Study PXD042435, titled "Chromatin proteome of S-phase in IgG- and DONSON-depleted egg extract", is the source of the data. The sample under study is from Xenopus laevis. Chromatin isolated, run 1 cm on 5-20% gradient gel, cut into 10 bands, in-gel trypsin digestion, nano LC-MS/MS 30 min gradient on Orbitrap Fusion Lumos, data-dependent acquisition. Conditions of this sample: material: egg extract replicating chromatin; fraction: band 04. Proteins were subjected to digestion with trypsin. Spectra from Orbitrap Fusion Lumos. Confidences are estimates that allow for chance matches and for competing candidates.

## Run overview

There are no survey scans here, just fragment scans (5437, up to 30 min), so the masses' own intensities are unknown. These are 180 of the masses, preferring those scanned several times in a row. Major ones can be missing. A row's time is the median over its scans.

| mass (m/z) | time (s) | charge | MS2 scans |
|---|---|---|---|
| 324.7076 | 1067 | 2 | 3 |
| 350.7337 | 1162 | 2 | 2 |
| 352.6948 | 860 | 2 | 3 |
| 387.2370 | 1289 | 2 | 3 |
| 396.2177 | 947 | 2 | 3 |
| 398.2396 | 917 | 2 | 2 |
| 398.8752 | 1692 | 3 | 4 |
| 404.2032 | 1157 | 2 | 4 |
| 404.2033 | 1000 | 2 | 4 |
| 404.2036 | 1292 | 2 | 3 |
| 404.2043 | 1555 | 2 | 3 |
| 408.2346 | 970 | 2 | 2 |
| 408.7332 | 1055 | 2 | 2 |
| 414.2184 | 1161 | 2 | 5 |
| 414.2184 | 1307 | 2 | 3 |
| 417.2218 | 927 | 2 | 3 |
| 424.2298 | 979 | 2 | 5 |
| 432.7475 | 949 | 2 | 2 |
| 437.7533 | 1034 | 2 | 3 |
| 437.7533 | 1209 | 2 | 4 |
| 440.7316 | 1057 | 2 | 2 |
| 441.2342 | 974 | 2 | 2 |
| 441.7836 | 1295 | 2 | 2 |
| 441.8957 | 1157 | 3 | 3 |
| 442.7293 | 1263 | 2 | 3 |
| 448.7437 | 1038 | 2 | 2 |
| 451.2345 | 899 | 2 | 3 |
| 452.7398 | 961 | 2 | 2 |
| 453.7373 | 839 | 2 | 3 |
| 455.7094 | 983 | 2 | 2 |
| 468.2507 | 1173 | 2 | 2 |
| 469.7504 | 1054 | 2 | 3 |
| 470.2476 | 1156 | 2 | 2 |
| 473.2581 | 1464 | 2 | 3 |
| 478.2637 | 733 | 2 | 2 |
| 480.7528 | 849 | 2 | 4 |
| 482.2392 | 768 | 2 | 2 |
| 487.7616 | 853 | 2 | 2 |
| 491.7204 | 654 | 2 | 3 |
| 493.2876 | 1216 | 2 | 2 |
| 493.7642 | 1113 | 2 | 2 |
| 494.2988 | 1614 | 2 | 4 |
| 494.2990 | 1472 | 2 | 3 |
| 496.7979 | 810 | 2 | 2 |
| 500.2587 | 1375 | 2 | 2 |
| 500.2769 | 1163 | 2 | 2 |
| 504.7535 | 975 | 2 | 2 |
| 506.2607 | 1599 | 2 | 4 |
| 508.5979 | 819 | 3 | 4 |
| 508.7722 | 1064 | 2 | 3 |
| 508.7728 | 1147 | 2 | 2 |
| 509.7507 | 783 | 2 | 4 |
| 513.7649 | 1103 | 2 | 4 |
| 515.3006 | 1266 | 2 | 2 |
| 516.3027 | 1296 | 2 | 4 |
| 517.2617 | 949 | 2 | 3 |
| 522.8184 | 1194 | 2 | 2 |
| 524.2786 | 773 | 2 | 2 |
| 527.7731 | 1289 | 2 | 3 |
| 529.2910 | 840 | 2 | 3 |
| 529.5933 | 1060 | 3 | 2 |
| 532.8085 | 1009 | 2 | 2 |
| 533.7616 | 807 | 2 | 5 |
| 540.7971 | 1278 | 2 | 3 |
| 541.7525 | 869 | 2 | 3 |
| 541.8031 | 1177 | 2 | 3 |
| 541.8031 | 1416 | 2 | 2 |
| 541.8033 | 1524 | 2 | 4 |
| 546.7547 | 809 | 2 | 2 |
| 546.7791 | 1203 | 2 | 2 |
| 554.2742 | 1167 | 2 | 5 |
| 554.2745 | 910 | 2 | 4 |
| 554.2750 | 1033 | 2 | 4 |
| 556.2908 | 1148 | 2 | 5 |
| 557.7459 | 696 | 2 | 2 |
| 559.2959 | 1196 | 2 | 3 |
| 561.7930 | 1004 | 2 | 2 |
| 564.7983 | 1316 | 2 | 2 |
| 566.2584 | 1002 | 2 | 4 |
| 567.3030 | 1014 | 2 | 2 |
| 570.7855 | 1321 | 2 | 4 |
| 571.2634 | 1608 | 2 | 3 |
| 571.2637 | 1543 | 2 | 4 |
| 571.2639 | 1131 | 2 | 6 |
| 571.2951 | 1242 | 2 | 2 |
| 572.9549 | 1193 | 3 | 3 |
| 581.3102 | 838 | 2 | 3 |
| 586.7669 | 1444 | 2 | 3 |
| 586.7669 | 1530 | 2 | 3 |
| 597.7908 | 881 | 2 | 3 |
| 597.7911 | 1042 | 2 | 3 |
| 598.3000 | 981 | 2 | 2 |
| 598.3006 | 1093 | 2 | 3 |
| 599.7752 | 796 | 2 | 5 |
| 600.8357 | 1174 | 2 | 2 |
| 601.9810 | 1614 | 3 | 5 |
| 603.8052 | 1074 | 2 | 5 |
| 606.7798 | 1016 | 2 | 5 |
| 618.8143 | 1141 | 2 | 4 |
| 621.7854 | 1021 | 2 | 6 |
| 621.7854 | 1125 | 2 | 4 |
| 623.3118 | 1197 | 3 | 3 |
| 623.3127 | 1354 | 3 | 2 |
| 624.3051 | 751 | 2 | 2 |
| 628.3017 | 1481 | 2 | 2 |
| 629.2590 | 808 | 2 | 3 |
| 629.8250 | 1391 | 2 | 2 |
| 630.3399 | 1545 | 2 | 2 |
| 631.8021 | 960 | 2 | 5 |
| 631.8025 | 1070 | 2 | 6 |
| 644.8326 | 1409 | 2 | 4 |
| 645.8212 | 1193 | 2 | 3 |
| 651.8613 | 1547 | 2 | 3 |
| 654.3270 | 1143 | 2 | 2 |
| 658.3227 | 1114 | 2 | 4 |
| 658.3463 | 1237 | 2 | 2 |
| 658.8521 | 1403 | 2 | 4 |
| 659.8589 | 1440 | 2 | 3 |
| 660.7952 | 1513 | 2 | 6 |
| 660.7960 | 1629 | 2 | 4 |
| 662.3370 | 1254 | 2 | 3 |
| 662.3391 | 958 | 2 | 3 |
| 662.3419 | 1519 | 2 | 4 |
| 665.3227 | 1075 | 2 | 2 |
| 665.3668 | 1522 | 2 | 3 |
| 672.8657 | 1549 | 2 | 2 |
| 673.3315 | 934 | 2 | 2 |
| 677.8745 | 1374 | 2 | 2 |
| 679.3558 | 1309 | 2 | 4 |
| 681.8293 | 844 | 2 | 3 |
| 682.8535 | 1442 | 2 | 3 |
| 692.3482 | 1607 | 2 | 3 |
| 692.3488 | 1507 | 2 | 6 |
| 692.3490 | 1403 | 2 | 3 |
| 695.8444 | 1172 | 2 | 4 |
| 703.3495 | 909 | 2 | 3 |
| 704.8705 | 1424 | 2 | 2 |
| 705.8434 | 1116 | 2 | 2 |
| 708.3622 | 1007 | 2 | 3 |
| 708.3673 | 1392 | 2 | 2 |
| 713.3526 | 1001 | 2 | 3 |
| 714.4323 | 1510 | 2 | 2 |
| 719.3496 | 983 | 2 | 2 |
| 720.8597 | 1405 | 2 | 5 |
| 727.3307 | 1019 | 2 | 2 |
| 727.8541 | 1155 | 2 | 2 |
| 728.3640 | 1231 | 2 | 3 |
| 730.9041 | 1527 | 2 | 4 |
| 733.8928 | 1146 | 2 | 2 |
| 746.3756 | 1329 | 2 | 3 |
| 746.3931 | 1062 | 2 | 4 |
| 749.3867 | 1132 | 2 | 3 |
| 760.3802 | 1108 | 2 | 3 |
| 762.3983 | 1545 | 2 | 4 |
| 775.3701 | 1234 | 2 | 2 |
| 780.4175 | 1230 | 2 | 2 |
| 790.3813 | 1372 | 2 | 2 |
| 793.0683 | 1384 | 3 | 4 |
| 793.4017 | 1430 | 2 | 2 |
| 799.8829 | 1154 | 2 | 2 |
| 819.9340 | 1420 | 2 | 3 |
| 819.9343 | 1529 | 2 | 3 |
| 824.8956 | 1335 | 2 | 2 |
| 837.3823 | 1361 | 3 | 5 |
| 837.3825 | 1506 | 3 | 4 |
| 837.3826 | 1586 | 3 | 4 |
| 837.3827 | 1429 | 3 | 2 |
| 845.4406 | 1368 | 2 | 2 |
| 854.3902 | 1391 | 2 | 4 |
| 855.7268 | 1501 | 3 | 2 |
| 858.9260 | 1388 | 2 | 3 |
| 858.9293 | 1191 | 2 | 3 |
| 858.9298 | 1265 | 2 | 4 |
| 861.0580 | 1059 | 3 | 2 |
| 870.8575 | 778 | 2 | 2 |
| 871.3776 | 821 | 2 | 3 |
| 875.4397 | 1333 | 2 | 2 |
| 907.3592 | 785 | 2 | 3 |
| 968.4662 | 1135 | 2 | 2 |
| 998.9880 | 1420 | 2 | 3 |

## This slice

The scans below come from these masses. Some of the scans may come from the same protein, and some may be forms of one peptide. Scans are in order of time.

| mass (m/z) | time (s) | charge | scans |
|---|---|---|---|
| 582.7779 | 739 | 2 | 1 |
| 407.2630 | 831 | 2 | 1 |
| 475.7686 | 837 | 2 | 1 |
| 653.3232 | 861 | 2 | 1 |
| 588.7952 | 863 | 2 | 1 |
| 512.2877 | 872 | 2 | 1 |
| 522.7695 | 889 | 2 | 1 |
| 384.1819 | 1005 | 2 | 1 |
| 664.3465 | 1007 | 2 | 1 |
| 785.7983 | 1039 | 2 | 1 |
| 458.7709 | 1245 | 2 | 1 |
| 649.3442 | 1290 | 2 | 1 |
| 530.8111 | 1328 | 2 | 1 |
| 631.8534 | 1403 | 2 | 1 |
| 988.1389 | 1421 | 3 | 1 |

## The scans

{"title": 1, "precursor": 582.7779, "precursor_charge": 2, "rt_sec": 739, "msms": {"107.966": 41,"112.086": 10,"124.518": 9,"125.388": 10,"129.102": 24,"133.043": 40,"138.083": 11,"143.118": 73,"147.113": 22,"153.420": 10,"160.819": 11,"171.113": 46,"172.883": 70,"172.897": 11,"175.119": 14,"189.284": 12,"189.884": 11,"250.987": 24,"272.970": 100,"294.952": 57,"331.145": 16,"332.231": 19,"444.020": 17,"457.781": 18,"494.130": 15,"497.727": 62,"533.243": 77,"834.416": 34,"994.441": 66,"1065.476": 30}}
Assigned peaks:
y1: 147.11
y3: 332.23
y7: 834.42
y8: 994.44
y8^2: 497.73
y9: 1065.48
y9^2: 533.24
b2: 171.11
b3: 331.15
y1-18: 129.10
a2: 143.12
imm. C(cam): 133.04
First choice: VAC(cam)DNC(cam)LGKK - very high
Source protein: RecQ-like DNA helicase BLM (blm.L, A0A1L8H1D5)

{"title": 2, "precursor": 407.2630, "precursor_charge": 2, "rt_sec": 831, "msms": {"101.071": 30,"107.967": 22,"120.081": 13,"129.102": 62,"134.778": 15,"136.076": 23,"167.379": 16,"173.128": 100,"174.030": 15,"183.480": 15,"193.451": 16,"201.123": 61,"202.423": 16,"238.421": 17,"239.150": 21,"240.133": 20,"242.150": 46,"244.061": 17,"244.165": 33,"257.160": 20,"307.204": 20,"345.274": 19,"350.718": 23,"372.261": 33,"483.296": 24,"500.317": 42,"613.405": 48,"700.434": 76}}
Assigned peaks:
y3: 372.26
y5: 500.32
y6: 613.41
y6^2: 307.20
y7: 700.43
y7^2: 350.72
b2: 201.12
y1-18: 129.10
y5-17: 483.30
y5-17^2: 242.15
a2: 173.13
First choice: ISLGAPKK - low or LSLQKPK - very low
Another sequence also explains some of the peaks.

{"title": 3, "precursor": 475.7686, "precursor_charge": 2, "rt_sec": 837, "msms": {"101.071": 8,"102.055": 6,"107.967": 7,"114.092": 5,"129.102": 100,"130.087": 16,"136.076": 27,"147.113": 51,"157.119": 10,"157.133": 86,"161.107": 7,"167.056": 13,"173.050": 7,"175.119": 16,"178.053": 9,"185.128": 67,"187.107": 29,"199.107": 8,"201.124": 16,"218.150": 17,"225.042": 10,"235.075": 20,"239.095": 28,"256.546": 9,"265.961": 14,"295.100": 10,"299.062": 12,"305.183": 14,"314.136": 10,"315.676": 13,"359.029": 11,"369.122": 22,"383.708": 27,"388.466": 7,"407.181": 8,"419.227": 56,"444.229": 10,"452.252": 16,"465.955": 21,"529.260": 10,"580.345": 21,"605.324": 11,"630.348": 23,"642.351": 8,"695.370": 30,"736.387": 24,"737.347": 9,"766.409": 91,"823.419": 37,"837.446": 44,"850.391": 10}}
Assigned peaks:
y1: 147.11
y2: 218.15
y3: 305.18
y4: 452.25
y5: 580.35
y6: 695.37
y7: 766.41
y7^2: 383.71
y8: 837.45
y8^2: 419.23
b2: 185.13
y1-18: 129.10
y1-17: 130.09
y2-17: 201.12
a2: 157.13
First choice: LAADKFSAK - very high
Source protein: RecQ-like DNA helicase BLM (blm.L, A0A1L8H1D5)

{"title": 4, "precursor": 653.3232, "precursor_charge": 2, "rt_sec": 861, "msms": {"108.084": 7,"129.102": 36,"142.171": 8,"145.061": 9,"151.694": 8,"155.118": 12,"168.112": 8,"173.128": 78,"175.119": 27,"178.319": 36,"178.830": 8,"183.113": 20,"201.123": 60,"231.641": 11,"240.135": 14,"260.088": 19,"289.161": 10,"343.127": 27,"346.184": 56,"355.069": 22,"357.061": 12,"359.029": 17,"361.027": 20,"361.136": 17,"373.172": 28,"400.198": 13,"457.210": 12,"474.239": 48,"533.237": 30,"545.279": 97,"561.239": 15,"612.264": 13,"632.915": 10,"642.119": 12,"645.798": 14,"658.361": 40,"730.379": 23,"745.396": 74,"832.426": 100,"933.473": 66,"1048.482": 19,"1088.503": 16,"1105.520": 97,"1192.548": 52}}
Assigned peaks:
y1: 175.12
y2: 289.16
y3: 346.18
y4: 474.24
y5: 545.28
y6: 658.36
y7: 745.40
y8: 832.43
y9: 933.47
y11: 1105.52
y12: 1192.55
b2: 201.12
b4: 373.17
y4-17: 457.21
y11-17: 1088.50
b2-18: 183.11
b3-18: 240.14
a2: 173.13
SG internal: 145.06
SGD internal: 260.09
SGDT internal: 361.14
First choice: LSGDTSSLAQGNR - very high
Source protein: Bromodomain adjacent to zinc finger domain protein 1A (baz1a.L, A0A1L8FAQ0)

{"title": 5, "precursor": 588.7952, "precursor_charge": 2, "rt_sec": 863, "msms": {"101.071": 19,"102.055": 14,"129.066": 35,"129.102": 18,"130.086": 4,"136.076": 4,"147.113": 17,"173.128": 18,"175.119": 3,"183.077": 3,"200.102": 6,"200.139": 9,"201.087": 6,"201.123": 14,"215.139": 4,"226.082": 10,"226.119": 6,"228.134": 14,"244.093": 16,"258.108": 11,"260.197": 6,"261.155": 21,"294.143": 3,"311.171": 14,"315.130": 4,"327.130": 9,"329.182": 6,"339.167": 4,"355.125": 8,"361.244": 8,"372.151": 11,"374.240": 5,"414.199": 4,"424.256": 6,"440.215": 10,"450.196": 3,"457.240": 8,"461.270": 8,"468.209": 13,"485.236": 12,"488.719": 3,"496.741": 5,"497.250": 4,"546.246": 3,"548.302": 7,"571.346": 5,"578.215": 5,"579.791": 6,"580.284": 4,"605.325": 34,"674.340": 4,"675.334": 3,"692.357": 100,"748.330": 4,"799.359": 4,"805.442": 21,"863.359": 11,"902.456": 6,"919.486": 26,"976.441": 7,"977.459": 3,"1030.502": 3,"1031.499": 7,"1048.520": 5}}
Assigned peaks:
y1: 147.11
y2: 261.16
y3: 374.24
y4: 461.27
y5: 548.30
y6: 605.33
y7: 692.36
y8: 805.44
y9: 919.49
y10: 1048.52
b2: 129.07
b3: 258.11
b4: 372.15
b5: 485.24
y1-18: 129.10
y1-17: 130.09
y7-18: 674.34
y7-17: 675.33
y9-17: 902.46
y10-17: 1031.50
b4-17: 355.13
b5-17: 468.21
a2: 101.07
a5: 457.24
parent-18^2: 579.79
parent-17^2: 580.28
LS-28 internal: 173.13
AE-18 internal: 183.08
NL-28 internal: 200.14
AE internal: 201.09
LS internal: 201.12
EN-18 internal: 226.08
NL internal: 228.13
EN internal: 244.09
AEN internal: 315.13
imm. E: 102.06
First choice: GAENLSGSSLNK - very high
Source protein: RecQ-like DNA helicase BLM (blm.L, A0A1L8H1D5)

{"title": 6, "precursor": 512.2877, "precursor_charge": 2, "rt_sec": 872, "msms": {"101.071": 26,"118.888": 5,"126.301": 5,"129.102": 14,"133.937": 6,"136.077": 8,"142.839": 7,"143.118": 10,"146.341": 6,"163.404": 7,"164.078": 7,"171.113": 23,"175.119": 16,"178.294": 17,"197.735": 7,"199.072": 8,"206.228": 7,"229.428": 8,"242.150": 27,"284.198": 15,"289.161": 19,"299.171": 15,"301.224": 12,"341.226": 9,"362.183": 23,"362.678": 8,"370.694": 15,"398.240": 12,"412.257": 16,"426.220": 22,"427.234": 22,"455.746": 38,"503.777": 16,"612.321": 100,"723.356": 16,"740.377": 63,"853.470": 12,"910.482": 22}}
Assigned peaks:
y1: 175.12
y2: 289.16
y3: 426.22
y5: 612.32
y6: 740.38
y6^2: 370.69
y7: 853.47
y7^2: 427.23
y8: 910.48
y8^2: 455.75
b2: 171.11
b3: 284.20
b4: 412.26
y6-17: 723.36
y6-17^2: 362.18
a2: 143.12
parent-17^2: 503.78
LQ internal: 242.15
GLQ internal: 299.17
GLQV internal: 398.24
imm. Q: 101.07
First choice: LGLQVSHNR - very high
Source protein: Bromodomain adjacent to zinc finger domain protein 1A (baz1a.L, A0A1L8FAQ0)

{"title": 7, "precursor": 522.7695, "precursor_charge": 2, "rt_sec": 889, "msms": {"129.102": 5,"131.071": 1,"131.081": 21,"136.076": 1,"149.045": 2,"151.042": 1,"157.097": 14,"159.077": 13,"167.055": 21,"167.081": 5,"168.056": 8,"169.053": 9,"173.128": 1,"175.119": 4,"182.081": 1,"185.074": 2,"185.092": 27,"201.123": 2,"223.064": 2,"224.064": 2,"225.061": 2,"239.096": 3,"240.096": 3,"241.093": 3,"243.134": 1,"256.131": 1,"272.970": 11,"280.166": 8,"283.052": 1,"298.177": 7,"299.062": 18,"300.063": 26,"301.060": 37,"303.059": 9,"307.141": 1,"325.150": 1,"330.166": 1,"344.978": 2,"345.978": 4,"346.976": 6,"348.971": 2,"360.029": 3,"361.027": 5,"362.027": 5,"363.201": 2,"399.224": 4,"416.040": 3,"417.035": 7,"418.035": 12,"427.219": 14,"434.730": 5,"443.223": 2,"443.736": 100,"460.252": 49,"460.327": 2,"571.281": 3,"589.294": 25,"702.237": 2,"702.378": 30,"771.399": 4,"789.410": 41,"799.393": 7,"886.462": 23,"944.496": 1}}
Assigned peaks:
y1: 175.12
y3: 363.20
y4: 460.25
y5: 589.29
y6: 702.38
y7: 789.41
y8: 886.46
y8^2: 443.74
b2: 159.08
b3: 256.13
y4-17: 443.22
y5-18: 571.28
y7-18: 771.40
y8-18^2: 434.73
b4-18: 325.15
a2: 131.08
PS-28 internal: 157.10
PS-18 internal: 167.08
SL-28 internal: 173.13
PS internal: 185.09
SL internal: 201.12
LE internal: 243.13
PSL-18 internal: 280.17
PSL internal: 298.18
SLE internal: 330.17
PSLE internal: 427.22
First choice: SAPSLEPTSR - very high
Source protein: Bromodomain adjacent to zinc finger domain protein 1A (baz1a.L, A0A1L8FAQ0)

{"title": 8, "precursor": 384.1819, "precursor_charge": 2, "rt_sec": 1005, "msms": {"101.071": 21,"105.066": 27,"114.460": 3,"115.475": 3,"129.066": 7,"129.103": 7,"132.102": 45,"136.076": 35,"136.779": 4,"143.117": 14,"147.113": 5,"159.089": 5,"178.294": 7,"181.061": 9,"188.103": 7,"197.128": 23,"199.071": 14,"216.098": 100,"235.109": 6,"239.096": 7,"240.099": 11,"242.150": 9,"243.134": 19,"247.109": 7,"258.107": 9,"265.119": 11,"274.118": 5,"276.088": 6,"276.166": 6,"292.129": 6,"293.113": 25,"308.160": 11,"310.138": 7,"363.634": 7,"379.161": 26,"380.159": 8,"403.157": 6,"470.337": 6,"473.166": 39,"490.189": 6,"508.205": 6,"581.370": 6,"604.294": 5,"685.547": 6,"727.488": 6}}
Assigned peaks: no assignments
First choice: no peptide assigned

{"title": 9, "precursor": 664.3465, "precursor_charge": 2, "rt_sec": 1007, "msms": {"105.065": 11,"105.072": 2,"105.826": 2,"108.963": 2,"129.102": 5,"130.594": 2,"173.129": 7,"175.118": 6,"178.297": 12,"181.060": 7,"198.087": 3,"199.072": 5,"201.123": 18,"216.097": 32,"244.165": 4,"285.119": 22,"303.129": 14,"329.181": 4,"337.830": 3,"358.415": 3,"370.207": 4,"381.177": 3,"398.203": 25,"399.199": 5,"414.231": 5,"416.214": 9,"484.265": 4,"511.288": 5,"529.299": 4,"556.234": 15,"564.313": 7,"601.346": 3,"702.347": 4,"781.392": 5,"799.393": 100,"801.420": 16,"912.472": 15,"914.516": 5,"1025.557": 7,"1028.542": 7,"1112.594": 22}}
Assigned peaks:
y2: 244.17
y6: 702.35
y7: 799.39
y8: 912.47
y9: 1025.56
y10: 1112.59
b2: 216.10
b3: 303.13
b4: 416.21
b5: 529.30
y1-18: 129.10
y7-18: 781.39
b2-18: 198.09
b2-17: 199.07
b3-18: 285.12
b4-18: 398.20
b5-18: 511.29
SL-28 internal: 173.13
SL internal: 201.12
QSL internal: 329.18
PSQNE internal: 556.23
First choice: SQSLLPSQNEPK - very high
Source protein: Bromodomain adjacent to zinc finger domain protein 1A (baz1a.L, A0A1L8FAQ0)

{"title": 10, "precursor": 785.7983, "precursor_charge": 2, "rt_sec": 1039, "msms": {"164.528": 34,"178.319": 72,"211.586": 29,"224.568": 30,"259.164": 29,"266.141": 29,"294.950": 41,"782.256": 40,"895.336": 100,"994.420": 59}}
Assigned peaks:
y6: 782.26
y7: 895.34
y8: 994.42
First choice: GDGESMVLC(cam)DGC(cam)DR - low
Source protein: Bromodomain adjacent to zinc finger domain protein 1A (baz1a.L, A0A1L8FAQ0), if the peptide is right

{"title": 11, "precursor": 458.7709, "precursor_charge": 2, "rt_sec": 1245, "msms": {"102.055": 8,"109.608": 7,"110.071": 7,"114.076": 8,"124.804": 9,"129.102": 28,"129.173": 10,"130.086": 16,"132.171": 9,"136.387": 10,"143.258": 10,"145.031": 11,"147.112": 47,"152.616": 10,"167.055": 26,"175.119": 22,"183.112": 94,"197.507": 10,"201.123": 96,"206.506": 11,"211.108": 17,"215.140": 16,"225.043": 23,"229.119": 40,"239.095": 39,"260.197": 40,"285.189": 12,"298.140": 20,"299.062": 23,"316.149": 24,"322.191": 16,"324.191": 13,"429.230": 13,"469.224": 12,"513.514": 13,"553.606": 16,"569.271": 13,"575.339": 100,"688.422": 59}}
Assigned peaks: no assignments
First choice: none found

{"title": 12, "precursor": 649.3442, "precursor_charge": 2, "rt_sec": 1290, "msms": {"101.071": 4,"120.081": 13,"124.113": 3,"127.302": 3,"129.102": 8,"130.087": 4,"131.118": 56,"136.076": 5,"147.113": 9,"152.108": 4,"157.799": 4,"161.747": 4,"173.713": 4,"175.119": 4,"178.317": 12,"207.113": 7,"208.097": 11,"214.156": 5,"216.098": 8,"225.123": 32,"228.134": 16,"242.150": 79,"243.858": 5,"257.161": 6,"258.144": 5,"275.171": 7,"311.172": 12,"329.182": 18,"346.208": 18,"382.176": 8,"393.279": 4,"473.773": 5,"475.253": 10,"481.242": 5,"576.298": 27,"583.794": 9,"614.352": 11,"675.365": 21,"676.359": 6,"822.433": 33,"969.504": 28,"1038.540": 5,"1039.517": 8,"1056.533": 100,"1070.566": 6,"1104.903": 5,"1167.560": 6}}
Assigned peaks:
y1: 147.11
y2: 275.17
y3: 346.21
y4: 475.25
y5: 576.30
y6: 675.37
y7: 822.43
y8: 969.50
y9: 1056.53
b2: 242.15
b3: 329.18
y1-18: 129.10
y1-17: 130.09
y2-18: 257.16
y2-17: 258.14
y9-17: 1039.52
y10-17: 1167.56
y10-18^2: 583.79
b2-17: 225.12
b3-18: 311.17
a2: 214.16
QS internal: 216.10
SFF internal: 382.18
SFFV internal: 481.24
imm. Q: 101.07
imm. F: 120.08
First choice: LQSFFVTEAQK - very high
Source protein: Bromodomain adjacent to zinc finger domain protein 1A (baz1a.L, A0A1L8FAQ0)

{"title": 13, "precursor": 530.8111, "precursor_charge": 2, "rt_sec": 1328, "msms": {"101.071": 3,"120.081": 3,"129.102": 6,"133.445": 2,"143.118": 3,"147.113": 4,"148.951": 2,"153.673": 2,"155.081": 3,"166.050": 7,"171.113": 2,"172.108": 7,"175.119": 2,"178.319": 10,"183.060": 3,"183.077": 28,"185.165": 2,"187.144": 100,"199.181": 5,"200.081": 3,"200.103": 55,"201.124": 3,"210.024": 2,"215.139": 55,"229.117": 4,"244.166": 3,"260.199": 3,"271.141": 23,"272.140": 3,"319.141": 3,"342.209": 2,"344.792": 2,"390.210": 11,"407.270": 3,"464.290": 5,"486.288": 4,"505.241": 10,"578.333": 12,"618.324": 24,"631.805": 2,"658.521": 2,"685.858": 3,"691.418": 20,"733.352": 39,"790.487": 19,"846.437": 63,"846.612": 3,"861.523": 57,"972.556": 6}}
Assigned peaks:
y1: 147.11
y2: 260.20
y3: 407.27
y4: 464.29
y5: 578.33
y6: 691.42
y7: 790.49
y8: 861.52
b2: 200.10
b3: 271.14
y1-18: 129.10
y9-17: 972.56
b2-17: 183.08
a2: 172.11
NGF internal: 319.14
imm. Q: 101.07
imm. F: 120.08
First choice: AQAVLNGFLK - very high
Source protein: RecQ-like DNA helicase BLM (blm.L, A0A1L8H1D5)

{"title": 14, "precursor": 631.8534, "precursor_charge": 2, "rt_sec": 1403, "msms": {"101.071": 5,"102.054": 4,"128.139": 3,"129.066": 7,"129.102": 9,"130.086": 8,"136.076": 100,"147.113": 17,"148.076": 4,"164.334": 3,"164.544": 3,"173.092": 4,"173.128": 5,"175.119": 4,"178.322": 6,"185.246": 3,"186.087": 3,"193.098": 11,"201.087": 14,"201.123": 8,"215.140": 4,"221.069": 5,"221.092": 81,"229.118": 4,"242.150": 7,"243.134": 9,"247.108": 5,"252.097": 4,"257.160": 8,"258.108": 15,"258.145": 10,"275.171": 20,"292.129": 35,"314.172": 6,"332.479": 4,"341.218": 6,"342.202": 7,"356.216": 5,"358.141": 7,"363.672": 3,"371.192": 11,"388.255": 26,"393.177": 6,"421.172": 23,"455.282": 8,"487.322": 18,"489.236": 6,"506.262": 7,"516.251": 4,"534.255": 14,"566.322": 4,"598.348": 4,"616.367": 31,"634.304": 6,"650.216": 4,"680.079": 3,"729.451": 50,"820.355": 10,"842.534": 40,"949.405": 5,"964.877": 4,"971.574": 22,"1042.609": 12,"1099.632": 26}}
Assigned peaks:
y1: 147.11
y2: 275.17
y3: 388.26
y4: 487.32
y5: 616.37
y6: 729.45
y7: 842.53
y8: 971.57
y9: 1042.61
y10: 1099.63
b2: 221.09
b3: 292.13
b4: 421.17
b5: 534.26
y1-18: 129.10
y1-17: 130.09
y2-18: 257.16
y2-17: 258.15
a2: 193.10
a4: 393.18
a5: 506.26
GA internal: 129.07
AE-28 internal: 173.09
AE internal: 201.09
EV-28 internal: 201.12
EL-28 internal: 215.14
EV internal: 229.12
LQ internal: 242.15
EL internal: 243.13
GAE internal: 258.11
AEL internal: 314.17
VLQ internal: 341.22
IEV internal: 342.20
ELI internal: 356.22
GAEL internal: 371.19
LIEV internal: 455.28
imm. Q: 101.07
imm. E: 102.05
imm. Y: 136.08
First choice: YGAELIEVLQK - very high
Source protein: RecQ-like DNA helicase BLM (blm.L, A0A1L8H1D5)

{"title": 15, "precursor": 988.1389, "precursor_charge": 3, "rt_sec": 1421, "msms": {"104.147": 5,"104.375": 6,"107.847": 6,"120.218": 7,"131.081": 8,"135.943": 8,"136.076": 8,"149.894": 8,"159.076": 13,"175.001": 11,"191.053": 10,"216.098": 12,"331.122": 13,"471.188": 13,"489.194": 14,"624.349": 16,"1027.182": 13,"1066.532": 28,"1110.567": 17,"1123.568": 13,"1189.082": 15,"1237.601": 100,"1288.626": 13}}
Assigned peaks:
y6: 624.35
y19^2: 1066.53
y22^2: 1189.08
y23^2: 1237.60
b2: 159.08
b5: 489.19
b5-18: 471.19
a2: 131.08
NT internal: 216.10
DNT internal: 331.12
First choice: SADNTPASSPFAFRPFSLDSNEPTPPGR - low
Source protein: Bromodomain adjacent to zinc finger domain protein 1A (baz1a.L, A0A1L8FAQ0), if the peptide is right

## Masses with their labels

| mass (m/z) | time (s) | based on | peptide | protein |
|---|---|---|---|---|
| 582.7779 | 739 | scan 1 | VAC(cam)DNC(cam)LGKK | blm.L |
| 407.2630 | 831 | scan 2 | ISLGAPKK (uncertain) | - |
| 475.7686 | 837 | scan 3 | LAADKFSAK | blm.L |
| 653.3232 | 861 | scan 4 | LSGDTSSLAQGNR | baz1a.L |
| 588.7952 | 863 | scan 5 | GAENLSGSSLNK | blm.L |
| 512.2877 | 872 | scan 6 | LGLQVSHNR | baz1a.L |
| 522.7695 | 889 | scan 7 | SAPSLEPTSR | baz1a.L |
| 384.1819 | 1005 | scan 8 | no label | - |
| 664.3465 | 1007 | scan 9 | SQSLLPSQNEPK | baz1a.L |
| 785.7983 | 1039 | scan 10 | GDGESMVLC(cam)DGC(cam)DR (uncertain) | baz1a.L, if the peptide is right |
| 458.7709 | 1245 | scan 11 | no label | - |
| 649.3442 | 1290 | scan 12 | LQSFFVTEAQK | baz1a.L |
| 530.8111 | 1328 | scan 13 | AQAVLNGFLK | blm.L |
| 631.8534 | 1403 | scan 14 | YGAELIEVLQK | blm.L |
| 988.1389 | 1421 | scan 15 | SADNTPASSPFAFRPFSLDSNEPTPPGR (uncertain) | baz1a.L, if the peptide is right |

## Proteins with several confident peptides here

- Scans 1, 3, 5, 13 and 14: 5 peptides of RecQ-like DNA helicase BLM (blm.L, A0A1L8H1D5). These scans cover residues 417-428, 435-443, 1016-1025, 1131-1140 and 1229-1239 of its 1367 residues.
- Scans 4, 6, 7, 9 and 12: 5 peptides of Bromodomain adjacent to zinc finger domain protein 1A (baz1a.L, A0A1L8FAQ0). These scans cover residues 1322-1331, 1406-1417, 1424-1436 and 1535-1554 of its 1567 residues. Scans 10 and 15 may belong here too.